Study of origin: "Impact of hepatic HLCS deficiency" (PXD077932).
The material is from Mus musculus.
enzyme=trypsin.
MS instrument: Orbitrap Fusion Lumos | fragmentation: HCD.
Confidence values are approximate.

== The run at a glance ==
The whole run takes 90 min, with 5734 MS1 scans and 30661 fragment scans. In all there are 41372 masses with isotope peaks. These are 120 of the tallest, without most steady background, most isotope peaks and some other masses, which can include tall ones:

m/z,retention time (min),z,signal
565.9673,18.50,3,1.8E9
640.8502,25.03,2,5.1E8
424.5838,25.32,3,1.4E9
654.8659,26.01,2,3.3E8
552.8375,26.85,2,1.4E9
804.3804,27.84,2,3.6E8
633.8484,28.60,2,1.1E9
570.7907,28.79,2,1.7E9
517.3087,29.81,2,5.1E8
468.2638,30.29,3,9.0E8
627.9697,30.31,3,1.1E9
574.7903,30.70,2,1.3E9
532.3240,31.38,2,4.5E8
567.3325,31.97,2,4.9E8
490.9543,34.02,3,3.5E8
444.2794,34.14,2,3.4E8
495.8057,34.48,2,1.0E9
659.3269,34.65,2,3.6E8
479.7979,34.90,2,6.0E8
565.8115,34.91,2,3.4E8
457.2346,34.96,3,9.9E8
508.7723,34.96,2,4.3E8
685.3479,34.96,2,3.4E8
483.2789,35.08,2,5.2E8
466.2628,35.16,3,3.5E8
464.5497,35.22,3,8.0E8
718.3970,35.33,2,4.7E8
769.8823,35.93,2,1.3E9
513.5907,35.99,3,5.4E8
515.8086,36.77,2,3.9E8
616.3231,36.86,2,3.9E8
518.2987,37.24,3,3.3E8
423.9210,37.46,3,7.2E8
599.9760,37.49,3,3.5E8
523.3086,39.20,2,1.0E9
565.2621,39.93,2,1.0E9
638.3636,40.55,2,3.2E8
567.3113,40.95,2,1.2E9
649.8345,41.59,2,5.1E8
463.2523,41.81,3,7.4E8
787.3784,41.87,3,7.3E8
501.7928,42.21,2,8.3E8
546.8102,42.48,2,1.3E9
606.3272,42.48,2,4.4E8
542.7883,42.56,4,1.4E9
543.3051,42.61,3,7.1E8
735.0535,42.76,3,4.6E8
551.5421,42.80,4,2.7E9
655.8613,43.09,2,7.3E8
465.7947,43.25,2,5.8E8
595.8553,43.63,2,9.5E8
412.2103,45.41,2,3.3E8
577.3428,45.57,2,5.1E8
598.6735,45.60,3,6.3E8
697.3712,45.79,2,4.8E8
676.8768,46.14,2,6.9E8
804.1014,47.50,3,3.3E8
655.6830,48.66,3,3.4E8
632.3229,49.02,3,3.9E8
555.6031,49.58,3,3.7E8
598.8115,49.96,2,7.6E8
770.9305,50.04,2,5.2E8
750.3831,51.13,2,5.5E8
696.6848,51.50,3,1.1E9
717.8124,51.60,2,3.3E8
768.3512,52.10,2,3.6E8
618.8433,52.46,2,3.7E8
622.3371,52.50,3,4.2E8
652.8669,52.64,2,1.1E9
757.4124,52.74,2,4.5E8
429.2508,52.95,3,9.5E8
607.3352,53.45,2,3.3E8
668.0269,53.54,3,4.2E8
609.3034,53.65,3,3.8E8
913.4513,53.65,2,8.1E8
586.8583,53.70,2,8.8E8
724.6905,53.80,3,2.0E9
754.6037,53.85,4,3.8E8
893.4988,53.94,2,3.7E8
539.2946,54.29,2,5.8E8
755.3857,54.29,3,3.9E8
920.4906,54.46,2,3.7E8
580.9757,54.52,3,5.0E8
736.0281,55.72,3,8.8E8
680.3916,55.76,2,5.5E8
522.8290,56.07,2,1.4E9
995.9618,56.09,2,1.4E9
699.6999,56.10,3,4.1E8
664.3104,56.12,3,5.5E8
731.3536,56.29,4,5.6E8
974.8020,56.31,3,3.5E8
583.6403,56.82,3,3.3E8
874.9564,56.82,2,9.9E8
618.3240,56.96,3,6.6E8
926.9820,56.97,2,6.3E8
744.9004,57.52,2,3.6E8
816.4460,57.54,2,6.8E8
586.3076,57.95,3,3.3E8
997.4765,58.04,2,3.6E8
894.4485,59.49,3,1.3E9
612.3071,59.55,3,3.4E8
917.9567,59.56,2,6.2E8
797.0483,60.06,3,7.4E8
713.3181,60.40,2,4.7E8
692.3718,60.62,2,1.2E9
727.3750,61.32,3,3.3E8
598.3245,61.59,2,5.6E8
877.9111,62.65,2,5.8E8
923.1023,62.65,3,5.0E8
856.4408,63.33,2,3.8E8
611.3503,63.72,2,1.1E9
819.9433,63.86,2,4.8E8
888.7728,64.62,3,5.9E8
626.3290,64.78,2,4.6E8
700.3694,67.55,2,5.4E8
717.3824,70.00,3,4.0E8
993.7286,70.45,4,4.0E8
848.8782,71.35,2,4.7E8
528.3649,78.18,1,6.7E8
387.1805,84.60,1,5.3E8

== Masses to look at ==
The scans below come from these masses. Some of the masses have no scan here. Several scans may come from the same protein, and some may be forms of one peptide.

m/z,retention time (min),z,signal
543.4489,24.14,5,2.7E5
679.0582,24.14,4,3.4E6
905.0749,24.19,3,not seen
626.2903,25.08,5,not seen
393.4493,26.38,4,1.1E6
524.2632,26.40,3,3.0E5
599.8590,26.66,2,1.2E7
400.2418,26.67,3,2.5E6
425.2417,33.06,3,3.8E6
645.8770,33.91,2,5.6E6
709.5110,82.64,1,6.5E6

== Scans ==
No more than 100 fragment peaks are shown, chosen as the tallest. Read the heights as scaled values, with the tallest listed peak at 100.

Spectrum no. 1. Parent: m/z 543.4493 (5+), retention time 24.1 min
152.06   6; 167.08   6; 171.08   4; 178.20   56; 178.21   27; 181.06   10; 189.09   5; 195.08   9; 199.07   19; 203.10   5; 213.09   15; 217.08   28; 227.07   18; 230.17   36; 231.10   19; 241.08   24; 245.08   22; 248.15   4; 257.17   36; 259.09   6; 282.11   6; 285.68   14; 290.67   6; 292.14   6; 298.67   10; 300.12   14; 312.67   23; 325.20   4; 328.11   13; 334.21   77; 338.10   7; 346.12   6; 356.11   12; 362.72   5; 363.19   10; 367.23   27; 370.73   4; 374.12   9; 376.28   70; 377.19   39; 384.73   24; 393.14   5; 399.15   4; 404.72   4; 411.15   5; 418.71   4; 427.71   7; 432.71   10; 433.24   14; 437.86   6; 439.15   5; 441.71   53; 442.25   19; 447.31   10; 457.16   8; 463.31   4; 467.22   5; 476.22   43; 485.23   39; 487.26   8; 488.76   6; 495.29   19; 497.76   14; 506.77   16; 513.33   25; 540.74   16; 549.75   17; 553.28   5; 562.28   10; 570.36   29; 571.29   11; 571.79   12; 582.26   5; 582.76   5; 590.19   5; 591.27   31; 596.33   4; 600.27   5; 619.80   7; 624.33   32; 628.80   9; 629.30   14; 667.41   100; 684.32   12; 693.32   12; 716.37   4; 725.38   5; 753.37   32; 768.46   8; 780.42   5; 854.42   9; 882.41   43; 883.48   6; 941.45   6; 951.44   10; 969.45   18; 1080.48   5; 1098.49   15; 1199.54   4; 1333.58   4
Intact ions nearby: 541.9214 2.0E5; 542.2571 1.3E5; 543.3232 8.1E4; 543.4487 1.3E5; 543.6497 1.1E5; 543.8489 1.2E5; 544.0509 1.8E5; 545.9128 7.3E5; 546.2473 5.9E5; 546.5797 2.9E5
Ions assigned:
* 376.28 = y1
* 513.33 = y2
* 257.17 = y2^2+
* 570.36 = y3
* 285.68 = y3^2+
* 667.41 = y4
* 334.21 = y4^2+
* 768.46 = y5
* 384.73 = y5^2+
* 883.48 = y6
* 442.25 = y6^2+
* 506.77 = y7^2+
* 571.29 = y8^2+
* 628.80 = y9^2+
* 693.32 = y10^2+
* 582.26 = y13^3+
* 367.23 = b1
* 495.29 = b2
* 248.15 = b2^2+
* 624.33 = b3
* 312.67 = b3^2+
* 753.37 = b4
* 377.19 = b4^2+
* 882.41 = b5
* 441.71 = b5^2+
* 969.45 = b6
* 485.23 = b6^2+
* 1098.49 = b7
* 549.75 = b7^2+
* 1199.54 = b8
* 600.27 = b8^2+
* 433.24 = y6-H2O^2+
* 497.76 = y7-H2O^2+
* 562.28 = y8-H2O^2+
* 619.80 = y9-H2O^2+
* 684.32 = y10-H2O^2+
* 432.71 = b5-H2O^2+
* 951.44 = b6-H2O
* 476.22 = b6-H2O^2+
* 1080.48 = b7-H2O
* 540.74 = b7-H2O^2+
* 591.27 = b8-H2O^2+
* 596.33 = a3
* 725.38 = a4
* 854.42 = a5
* 941.45 = a6
* 189.09 = internal ES-CO
* 199.07 = internal ES-H2O
* 203.10 = internal ET-CO
* 213.09 = internal ET-H2O
* 217.08 = internal ES
* 227.07 = internal ED-H2O
* 231.10 = internal ET
* 241.08 = internal EE-H2O
* 245.08 = internal ED
* 259.09 = internal EE
* 292.14 = internal PGH
* 328.11 = internal EES-H2O
* 346.12 = internal EES
* 356.11 = internal EED-H2O
* 374.12 = internal EED
* 230.17 = intact tag
* 571.79 = y8^2+ 13C
* 629.30 = y9^2+ 13C
Peptide candidates:
  (tmt)-HQEEESETEEDEEDTPGHK(tmt), probability 0.99
Source protein: Filaggrin-2 (FLG2, Q5D862, Homo sapiens), a common contaminant

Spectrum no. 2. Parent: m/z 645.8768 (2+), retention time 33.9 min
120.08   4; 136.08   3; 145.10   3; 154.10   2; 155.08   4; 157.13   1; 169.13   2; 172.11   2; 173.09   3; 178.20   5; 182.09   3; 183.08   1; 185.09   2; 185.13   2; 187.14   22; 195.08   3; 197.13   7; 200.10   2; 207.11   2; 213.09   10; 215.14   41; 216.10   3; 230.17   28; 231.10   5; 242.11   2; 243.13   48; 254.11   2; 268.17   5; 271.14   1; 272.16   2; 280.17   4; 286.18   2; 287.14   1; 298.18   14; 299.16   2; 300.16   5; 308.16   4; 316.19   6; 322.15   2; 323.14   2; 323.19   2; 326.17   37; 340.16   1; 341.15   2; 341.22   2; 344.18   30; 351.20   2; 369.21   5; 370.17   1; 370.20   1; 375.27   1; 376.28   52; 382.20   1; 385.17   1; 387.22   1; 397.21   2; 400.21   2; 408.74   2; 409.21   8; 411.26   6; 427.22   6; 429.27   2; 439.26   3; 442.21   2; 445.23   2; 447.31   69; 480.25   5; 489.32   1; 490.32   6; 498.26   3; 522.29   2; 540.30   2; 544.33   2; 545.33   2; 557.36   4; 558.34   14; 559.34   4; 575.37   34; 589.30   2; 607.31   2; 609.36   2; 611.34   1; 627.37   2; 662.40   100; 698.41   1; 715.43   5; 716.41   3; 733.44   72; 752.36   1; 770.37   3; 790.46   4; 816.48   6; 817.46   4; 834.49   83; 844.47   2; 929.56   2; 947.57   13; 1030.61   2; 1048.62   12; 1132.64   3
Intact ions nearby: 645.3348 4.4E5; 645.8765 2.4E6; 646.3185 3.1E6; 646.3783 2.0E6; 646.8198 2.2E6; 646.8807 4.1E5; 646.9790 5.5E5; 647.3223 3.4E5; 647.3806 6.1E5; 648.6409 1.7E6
Ions assigned:
* 376.28 = y1
* 447.31 = y2
* 575.37 = y3
* 662.40 = y4
* 733.44 = y5
* 834.49 = y6
* 947.57 = y7
* 1048.62 = y8
* 243.13 = b2
* 344.18 = b3
* 557.36 = y3-H2O
* 558.34 = y3-NH3
* 715.43 = y5-H2O
* 716.41 = y5-NH3
* 816.48 = y6-H2O
* 817.46 = y6-NH3
* 408.74 = y6-H2O^2+
* 929.56 = y7-H2O
* 1030.61 = y8-H2O
* 326.17 = b3-H2O
* 439.26 = b4-H2O
* 540.30 = b5-H2O
* 611.34 = b6-H2O
* 215.14 = a2
* 316.19 = a3
* 145.10 = internal TA-CO
* 155.08 = internal TA-H2O
* 172.11 = internal QA-CO
* 173.09 = internal TA
* 200.10 = internal QA
* 213.09 = internal ET-H2O
* 216.10 = internal SQ
* 231.10 = internal ET
* 268.17 = internal LTA-H2O
* 286.18 = internal LTA
* 287.14 = internal ASQ
* 387.22 = internal TLTA
* 445.23 = internal ETLT
* 230.17 = intact tag
Peptide candidates:
  LETLTASQAK(tmt), probability 0.99
Source protein: Acyl-CoA-binding domain-containing protein 5 (Acbd5, Q5XG73)

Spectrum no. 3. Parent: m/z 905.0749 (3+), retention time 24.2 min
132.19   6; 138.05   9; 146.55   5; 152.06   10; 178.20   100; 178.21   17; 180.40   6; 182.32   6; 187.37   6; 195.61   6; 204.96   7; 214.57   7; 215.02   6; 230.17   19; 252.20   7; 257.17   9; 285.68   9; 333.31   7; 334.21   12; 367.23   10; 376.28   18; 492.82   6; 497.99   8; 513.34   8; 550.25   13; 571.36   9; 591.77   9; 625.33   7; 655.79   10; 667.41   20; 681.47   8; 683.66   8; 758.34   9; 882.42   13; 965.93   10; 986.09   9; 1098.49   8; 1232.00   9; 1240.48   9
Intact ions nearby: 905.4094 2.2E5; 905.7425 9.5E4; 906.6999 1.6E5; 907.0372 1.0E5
The same neutral mass as scan 1, at another charge and at about the same time. Recurring here: that scan's b5, b7, y1, y2, y2^2+, y3^2+, y4 and y4^2+.
Ions assigned:
* 376.28 = y1
* 513.34 = y2
* 257.17 = y2^2+
* 285.68 = y3^2+
* 667.41 = y4
* 334.21 = y4^2+
* 367.23 = b1
* 882.42 = b5
* 1098.49 = b7
* 655.79 = b9-H2O^2+
* 230.17 = intact tag
Peptide candidates:
  (tmt)-HQEEESETEEDEEDTPGHK(tmt), probability 0.90
Source protein: Filaggrin-2 (FLG2, Q5D862, Homo sapiens), a common contaminant

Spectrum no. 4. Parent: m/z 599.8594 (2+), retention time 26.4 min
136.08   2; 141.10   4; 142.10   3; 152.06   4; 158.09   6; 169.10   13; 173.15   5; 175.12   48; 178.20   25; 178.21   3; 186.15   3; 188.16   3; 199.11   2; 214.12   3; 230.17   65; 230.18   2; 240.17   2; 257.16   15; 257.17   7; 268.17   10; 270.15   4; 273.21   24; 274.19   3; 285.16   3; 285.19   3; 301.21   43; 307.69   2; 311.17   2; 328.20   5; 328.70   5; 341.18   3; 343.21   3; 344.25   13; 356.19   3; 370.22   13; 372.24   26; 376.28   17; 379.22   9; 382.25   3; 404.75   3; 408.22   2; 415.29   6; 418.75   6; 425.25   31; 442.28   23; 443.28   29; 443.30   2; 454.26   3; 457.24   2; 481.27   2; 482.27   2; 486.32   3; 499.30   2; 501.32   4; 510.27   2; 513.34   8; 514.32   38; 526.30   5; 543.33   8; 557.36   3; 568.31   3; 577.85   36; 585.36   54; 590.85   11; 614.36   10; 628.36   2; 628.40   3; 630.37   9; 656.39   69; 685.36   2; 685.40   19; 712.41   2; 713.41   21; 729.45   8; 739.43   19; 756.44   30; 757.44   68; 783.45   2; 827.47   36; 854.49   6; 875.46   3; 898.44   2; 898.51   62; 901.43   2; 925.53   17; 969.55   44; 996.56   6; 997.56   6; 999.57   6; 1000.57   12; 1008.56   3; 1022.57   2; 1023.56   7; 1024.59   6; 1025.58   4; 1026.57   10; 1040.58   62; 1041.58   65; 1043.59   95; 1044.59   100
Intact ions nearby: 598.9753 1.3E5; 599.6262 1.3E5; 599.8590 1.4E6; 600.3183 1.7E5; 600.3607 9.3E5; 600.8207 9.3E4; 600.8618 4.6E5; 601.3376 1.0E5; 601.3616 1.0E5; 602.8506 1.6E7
Ions assigned:
* 175.12 = y1
* 274.19 = y2
* 442.28 = y4
* 543.33 = y5
* 614.36 = y6
* 685.40 = y7
* 756.44 = y8
* 827.47 = y9
* 898.51 = y10
* 301.21 = b1
* 372.24 = b2
* 443.28 = b3
* 514.32 = b4
* 585.36 = b5
* 656.39 = b6
* 757.44 = b7
* 854.49 = b8
* 925.53 = b9
* 1024.59 = b10
* 158.09 = y1-NH3
* 257.16 = y2-NH3
* 328.20 = y3-NH3
* 425.25 = y4-NH3
* 526.30 = y5-NH3
* 739.43 = b7-H2O
* 273.21 = a1
* 344.25 = a2
* 415.29 = a3
* 486.32 = a4
* 557.36 = a5
* 628.40 = a6
* 729.45 = a7
* 590.85 = precursor-H2O^2+
* 141.10 = internal PA-CO
* 169.10 = internal PA
* 199.11 = internal TP
* 214.12 = internal AAA
* 268.17 = internal PAV
* 270.15 = internal ATP
* 285.16 = internal AAAA
* 341.18 = internal AATP
* 230.17 = intact tag
Peptide candidates:
  (tmt)-AAAAAATPAVR, probability 0.99
Source protein: Polyadenylate-binding protein 1 (Pabpc1, P29341)

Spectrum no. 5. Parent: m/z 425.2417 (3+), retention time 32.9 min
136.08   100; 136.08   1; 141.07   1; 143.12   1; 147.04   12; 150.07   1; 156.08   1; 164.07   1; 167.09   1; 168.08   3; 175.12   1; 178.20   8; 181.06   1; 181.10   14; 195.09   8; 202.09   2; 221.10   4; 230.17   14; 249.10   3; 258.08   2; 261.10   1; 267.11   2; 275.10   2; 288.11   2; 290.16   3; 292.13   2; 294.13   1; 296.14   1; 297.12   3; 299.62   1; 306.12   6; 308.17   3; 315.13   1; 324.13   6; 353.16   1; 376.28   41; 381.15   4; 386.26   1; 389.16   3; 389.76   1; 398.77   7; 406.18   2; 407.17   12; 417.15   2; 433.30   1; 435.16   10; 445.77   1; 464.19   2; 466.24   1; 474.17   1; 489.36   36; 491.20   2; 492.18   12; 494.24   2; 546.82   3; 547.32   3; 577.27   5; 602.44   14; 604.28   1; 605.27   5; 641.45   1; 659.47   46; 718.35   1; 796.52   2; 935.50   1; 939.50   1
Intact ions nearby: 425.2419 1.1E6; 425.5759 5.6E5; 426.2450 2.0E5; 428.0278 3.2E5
Ions assigned:
* 376.28 = y1
* 489.36 = y2
* 602.44 = y3
* 659.47 = y4
* 796.52 = y5
* 398.77 = y5^2+
* 292.13 = b2
* 641.45 = y4-H2O
* 546.82 = y8-H2O^2+
* 547.32 = y8-NH3^2+
* 275.10 = b2-NH3
* 299.62 = b5-NH3^2+
* 167.09 = internal HG-CO
* 195.09 = internal HG
* 249.10 = internal EH-H2O
* 267.11 = internal EH
* 297.12 = internal QGE-H2O
* 306.12 = internal GEH-H2O
* 308.17 = internal HGL
* 315.13 = internal QGE
* 324.13 = internal GEH
* 381.15 = internal GEHG
* 136.08 = imm(Y)
* 230.17 = intact tag
Peptide candidates:
  YQGEHGLLK(tmt), probability 0.99
Source protein: CCA tRNA nucleotidyltransferase 1, mitochondrial (Trnt1, Q8K1J6)

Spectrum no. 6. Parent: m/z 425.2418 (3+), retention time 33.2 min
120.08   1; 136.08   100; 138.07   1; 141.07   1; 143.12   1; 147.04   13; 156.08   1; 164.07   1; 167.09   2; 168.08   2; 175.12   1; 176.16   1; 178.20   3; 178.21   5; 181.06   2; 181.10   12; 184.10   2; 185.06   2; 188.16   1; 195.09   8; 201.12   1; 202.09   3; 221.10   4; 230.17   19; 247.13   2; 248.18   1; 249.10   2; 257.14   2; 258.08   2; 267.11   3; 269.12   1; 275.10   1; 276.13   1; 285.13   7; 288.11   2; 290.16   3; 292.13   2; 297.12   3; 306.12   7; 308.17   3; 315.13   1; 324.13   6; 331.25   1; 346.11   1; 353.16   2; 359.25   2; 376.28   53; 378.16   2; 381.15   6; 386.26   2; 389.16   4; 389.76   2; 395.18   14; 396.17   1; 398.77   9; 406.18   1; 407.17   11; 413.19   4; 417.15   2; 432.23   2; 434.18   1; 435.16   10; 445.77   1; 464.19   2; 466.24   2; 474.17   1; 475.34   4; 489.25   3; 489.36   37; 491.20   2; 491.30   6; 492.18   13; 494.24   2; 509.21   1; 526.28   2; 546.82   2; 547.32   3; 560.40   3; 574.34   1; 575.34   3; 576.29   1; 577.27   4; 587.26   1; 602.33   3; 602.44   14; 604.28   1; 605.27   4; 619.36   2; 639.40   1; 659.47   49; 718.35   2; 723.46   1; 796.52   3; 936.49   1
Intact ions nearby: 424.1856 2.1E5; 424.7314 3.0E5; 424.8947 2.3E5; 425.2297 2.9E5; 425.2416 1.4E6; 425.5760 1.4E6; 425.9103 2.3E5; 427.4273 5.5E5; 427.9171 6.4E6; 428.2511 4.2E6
Same precursor as scan 5 and at about the same time. Recurring here: scan 5's b2, y1, y2, y3, y4, y5 and y5^2+.
Ions assigned:
* 376.28 = y1
* 489.36 = y2
* 602.44 = y3
* 659.47 = y4
* 796.52 = y5
* 398.77 = y5^2+
* 292.13 = b2
* 359.25 = y1-NH3
* 546.82 = y8-H2O^2+
* 547.32 = y8-NH3^2+
* 275.10 = b2-NH3
* 167.09 = internal HG-CO
* 195.09 = internal HG
* 249.10 = internal EH-H2O
* 267.11 = internal EH
* 297.12 = internal QGE-H2O
* 306.12 = internal GEH-H2O
* 308.17 = internal HGL
* 315.13 = internal QGE
* 324.13 = internal GEH
* 381.15 = internal GEHG
* 136.08 = imm(Y)
* 230.17 = intact tag
Peptide candidates:
  YQGEHGLLK(tmt), probability 0.99
Source protein: CCA tRNA nucleotidyltransferase 1, mitochondrial (Trnt1, Q8K1J6)

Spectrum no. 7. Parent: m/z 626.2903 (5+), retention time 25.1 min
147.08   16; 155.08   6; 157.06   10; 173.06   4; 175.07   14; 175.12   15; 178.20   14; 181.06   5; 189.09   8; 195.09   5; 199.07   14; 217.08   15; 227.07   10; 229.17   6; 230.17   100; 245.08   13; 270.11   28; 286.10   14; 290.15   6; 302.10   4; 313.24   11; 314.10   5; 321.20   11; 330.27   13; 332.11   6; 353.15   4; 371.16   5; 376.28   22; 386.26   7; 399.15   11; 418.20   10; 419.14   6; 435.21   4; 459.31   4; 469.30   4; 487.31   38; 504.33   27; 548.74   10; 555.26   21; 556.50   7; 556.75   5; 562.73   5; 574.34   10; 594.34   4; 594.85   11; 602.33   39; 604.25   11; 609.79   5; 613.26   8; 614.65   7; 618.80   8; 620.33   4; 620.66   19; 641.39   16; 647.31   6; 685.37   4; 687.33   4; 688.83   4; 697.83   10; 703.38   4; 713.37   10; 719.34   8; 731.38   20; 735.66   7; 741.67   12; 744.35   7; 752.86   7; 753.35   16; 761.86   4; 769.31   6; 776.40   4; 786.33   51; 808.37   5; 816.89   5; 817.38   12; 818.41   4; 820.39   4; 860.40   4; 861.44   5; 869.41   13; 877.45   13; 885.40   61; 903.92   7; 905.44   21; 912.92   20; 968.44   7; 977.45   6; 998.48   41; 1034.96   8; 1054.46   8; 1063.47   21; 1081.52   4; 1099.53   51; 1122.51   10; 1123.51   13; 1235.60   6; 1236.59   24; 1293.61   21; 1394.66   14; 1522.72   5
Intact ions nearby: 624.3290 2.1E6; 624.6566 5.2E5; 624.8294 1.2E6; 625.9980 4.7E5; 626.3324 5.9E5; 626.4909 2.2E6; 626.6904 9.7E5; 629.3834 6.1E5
Ions assigned:
* 175.12 = y1
* 290.15 = y2
* 418.20 = y3
* 555.26 = y4
* 786.33 = y6
* 885.40 = y7
* 998.48 = y8
* 1099.53 = y9
* 1236.59 = y10
* 618.80 = y10^2+
* 1293.61 = y11
* 647.31 = y11^2+
* 1394.66 = y12
* 697.83 = y12^2+
* 1522.72 = y13
* 761.86 = y13^2+
* 869.41 = y15^2+
* 912.92 = y16^2+
* 977.45 = y17^2+
* 1034.96 = y18^2+
* 1063.47 = y19^2+
* 741.67 = y20^3+
* 175.07 = b2
* 419.14 = b4
* 905.44 = b6
* 769.31 = y6-NH3
* 1081.52 = y9-H2O
* 609.79 = y10-H2O^2+
* 688.83 = y12-H2O^2+
* 752.86 = y13-H2O^2+
* 753.35 = y13-NH3^2+
* 816.89 = y14-H2O^2+
* 817.38 = y14-NH3^2+
* 860.40 = y15-H2O^2+
* 903.92 = y16-H2O^2+
* 968.44 = y17-H2O^2+
* 1054.46 = y19-H2O^2+
* 157.06 = b2-H2O
* 286.10 = b3-H2O
* 147.08 = a2
* 877.45 = a6
* 155.08 = internal PG
* 173.06 = internal GD
* 189.09 = internal SE-CO
* 195.09 = internal GH
* 199.07 = internal SE-H2O
* 217.08 = internal SE
* 227.07 = internal ED-H2O
* 245.08 = internal ED
* 270.11 = internal PGD
* 302.10 = internal GDE
* 314.10 = internal SED-H2O
* 332.11 = internal SED
* 399.15 = internal PGDE
* 459.31 = internal EK(tmt)-CO
* 469.30 = internal EK(tmt)-H2O
* 487.31 = internal EK(tmt)
* 602.33 = internal DEK(tmt)
* 731.38 = internal EDEK(tmt)
* 230.17 = intact tag
Peptide candidates:
  SSEDEK(tmt)PGDESSQQTGHTIVC(cam)AHQDR, probability 0.99
Source protein: Acyl-CoA-binding domain-containing protein 5 (Acbd5, Q5XG73)

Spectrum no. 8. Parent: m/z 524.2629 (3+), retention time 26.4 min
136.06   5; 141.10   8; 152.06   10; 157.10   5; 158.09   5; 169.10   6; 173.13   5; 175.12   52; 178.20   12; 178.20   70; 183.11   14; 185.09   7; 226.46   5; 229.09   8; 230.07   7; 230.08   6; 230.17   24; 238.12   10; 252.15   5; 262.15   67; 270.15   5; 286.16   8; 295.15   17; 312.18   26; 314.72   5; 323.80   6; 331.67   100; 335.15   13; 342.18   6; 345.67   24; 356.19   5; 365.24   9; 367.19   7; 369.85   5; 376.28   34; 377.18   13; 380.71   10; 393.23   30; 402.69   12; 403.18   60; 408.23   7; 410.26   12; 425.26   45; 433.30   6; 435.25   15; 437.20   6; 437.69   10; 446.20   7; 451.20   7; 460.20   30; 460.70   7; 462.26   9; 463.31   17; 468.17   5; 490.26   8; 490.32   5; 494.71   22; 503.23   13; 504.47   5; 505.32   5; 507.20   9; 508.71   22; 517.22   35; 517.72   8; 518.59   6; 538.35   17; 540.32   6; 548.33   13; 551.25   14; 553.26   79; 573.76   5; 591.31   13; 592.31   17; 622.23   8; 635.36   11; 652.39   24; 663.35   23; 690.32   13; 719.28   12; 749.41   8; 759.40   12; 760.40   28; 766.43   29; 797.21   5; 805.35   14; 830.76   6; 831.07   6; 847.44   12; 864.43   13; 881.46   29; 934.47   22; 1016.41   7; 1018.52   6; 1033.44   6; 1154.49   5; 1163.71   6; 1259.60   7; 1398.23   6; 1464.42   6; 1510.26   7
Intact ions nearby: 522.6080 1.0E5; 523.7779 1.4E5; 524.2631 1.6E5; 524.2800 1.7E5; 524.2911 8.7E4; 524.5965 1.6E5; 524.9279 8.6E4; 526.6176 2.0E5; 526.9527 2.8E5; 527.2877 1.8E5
Ions assigned:
* 175.12 = y1
* 312.18 = y2
* 425.26 = y3
* 538.35 = y4
* 652.39 = y5
* 766.43 = y6
* 881.46 = y7
* 1018.52 = y8
* 393.23 = b1
* 553.26 = b2
* 690.32 = b3
* 345.67 = b3^2+
* 805.35 = b4
* 403.18 = b4^2+
* 460.20 = b5^2+
* 1033.44 = b6
* 517.22 = b6^2+
* 573.76 = b7^2+
* 1259.60 = b8
* 158.09 = y1-NH3
* 295.15 = y2-NH3
* 408.23 = y3-NH3
* 635.36 = y5-NH3
* 749.41 = y6-NH3
* 864.43 = y7-NH3
* 451.20 = b5-H2O^2+
* 1016.41 = b6-NH3
* 508.71 = b6-NH3^2+
* 365.24 = a1
* 518.59 = precursor-NH3^3+
* 229.09 = internal NN
* 230.08 = internal DN
* 342.18 = internal NNI
* 230.17 = intact tag
Peptide candidates:
  (tmt)-YC(cam)HDNNIIHR, probability 0.99
Source protein: Peripheral plasma membrane protein CASK (Cask, O70589)

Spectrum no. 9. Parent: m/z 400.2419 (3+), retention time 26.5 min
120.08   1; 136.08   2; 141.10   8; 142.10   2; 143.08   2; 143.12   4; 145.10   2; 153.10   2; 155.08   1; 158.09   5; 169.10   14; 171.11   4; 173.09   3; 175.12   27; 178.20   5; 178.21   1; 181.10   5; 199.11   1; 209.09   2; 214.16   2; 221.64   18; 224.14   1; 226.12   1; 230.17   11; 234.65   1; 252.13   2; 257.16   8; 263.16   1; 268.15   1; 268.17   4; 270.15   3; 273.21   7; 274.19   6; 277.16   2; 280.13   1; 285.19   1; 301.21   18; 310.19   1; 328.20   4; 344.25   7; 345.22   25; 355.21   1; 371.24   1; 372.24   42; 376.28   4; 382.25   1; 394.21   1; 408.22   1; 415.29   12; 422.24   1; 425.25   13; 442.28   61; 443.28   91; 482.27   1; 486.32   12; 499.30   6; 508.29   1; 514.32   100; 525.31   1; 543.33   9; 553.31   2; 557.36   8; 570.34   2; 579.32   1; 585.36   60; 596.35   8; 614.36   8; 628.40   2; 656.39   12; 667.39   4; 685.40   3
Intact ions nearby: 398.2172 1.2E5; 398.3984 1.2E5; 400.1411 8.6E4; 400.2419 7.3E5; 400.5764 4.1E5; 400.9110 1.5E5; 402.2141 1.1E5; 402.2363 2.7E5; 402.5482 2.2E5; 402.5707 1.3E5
Same neutral mass as scan 4, at another charge and at about the same time. Recurring here: that scan's b5, b6, y1, y2, y4, y5, y6 and y7.
Ions assigned:
* 175.12 = y1
* 274.19 = y2
* 345.22 = y3
* 442.28 = y4
* 221.64 = y4^2+
* 543.33 = y5
* 614.36 = y6
* 685.40 = y7
* 301.21 = b1
* 372.24 = b2
* 443.28 = b3
* 514.32 = b4
* 585.36 = b5
* 656.39 = b6
* 158.09 = y1-NH3
* 257.16 = y2-NH3
* 328.20 = y3-NH3
* 425.25 = y4-NH3
* 525.31 = y5-H2O
* 263.16 = y5-H2O^2+
* 596.35 = y6-H2O
* 667.39 = y7-H2O
* 273.21 = a1
* 344.25 = a2
* 415.29 = a3
* 486.32 = a4
* 557.36 = a5
* 628.40 = a6
* 141.10 = internal PA-CO
* 143.08 = internal AA
* 143.12 = internal AV-CO
* 145.10 = internal AT-CO
* 155.08 = internal AT-H2O
* 169.10 = internal PA
* 171.11 = internal AV
* 173.09 = internal AT
* 181.10 = internal TP-H2O
* 199.11 = internal TP
* 252.13 = internal ATP-H2O
* 268.17 = internal PAV
* 270.15 = internal ATP
* 230.17 = intact tag
Peptide candidates:
  (tmt)-AAAAAATPAVR, probability 0.99
Source protein: Polyadenylate-binding protein 1 (Pabpc1, P29341)

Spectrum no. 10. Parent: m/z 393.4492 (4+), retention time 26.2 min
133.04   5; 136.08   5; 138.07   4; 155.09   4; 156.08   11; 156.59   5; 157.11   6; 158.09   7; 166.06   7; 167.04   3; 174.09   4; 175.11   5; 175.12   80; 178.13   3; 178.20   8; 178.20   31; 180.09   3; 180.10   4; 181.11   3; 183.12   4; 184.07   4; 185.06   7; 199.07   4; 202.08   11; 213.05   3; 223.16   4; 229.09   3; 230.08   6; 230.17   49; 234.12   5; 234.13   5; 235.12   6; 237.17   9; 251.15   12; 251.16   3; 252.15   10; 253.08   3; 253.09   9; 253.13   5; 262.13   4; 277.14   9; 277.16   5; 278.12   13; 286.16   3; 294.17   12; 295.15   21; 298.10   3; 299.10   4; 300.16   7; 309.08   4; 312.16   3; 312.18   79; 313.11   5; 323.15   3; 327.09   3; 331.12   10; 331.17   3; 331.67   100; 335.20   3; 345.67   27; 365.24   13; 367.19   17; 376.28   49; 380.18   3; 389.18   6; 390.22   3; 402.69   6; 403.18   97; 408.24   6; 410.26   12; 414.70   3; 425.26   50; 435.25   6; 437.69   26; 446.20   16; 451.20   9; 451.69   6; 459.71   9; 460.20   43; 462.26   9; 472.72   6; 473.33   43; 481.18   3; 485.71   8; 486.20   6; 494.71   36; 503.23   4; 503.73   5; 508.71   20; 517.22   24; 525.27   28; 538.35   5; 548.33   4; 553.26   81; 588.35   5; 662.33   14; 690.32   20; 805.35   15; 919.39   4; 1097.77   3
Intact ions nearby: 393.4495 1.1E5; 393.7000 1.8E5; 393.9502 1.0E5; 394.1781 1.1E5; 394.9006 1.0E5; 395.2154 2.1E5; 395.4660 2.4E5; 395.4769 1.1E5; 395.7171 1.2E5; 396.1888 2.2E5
The same neutral mass as scan 8, at another charge and at about the same time. Recurring here: that scan's b4, b4^2+, b5^2+, b6^2+, y1, y2, y3 and y4.
Ions assigned:
* 175.12 = y1
* 312.18 = y2
* 156.59 = y2^2+
* 425.26 = y3
* 538.35 = y4
* 553.26 = b2
* 690.32 = b3
* 345.67 = b3^2+
* 805.35 = b4
* 403.18 = b4^2+
* 919.39 = b5
* 460.20 = b5^2+
* 517.22 = b6^2+
* 157.11 = y1-H2O
* 158.09 = y1-NH3
* 294.17 = y2-H2O
* 295.15 = y2-NH3
* 408.24 = y3-NH3
* 451.20 = b5-H2O^2+
* 451.69 = b5-NH3^2+
* 508.71 = b6-NH3^2+
* 365.24 = a1
* 525.27 = a2
* 662.33 = a3
* 202.08 = internal DN-CO
* 223.16 = internal IH-CO
* 229.09 = internal NN
* 230.08 = internal DN
* 251.15 = internal IH
* 253.09 = internal HD
* 298.10 = internal C(cam)H
* 481.18 = internal HDNN
* 133.04 = imm(C(cam))
* 136.08 = imm(Y)
* 230.17 = intact tag
Peptide candidates:
  (tmt)-YC(cam)HDNNIIHR, probability 0.99
Source protein: Peripheral plasma membrane protein CASK (Cask, O70589)

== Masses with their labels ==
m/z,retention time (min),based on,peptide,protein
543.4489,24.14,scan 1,(tmt)-HQEEESETEEDEEDTPGHK(tmt),"FLG2 of Homo sapiens, a contaminant"
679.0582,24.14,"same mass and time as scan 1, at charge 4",(tmt)-HQEEESETEEDEEDTPGHK(tmt),"FLG2 of Homo sapiens, a contaminant"
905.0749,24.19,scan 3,(tmt)-HQEEESETEEDEEDTPGHK(tmt),"FLG2 of Homo sapiens, a contaminant"
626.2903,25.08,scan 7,SSEDEK(tmt)PGDESSQQTGHTIVC(cam)AHQDR,Acbd5
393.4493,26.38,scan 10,(tmt)-YC(cam)HDNNIIHR,Cask
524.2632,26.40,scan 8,(tmt)-YC(cam)HDNNIIHR,Cask
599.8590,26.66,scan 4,(tmt)-AAAAAATPAVR,Pabpc1
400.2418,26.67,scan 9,(tmt)-AAAAAATPAVR,Pabpc1
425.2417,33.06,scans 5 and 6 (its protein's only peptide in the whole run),YQGEHGLLK(tmt),Trnt1 (rests on one peptide)
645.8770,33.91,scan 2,LETLTASQAK(tmt),Acbd5
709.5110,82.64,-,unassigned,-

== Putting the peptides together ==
- Scans 2 and 7: 2 peptides of Acyl-CoA-binding domain-containing protein 5 (Acbd5, Q5XG73). These scans cover residues 252-277 and 447-456 of its 508 residues.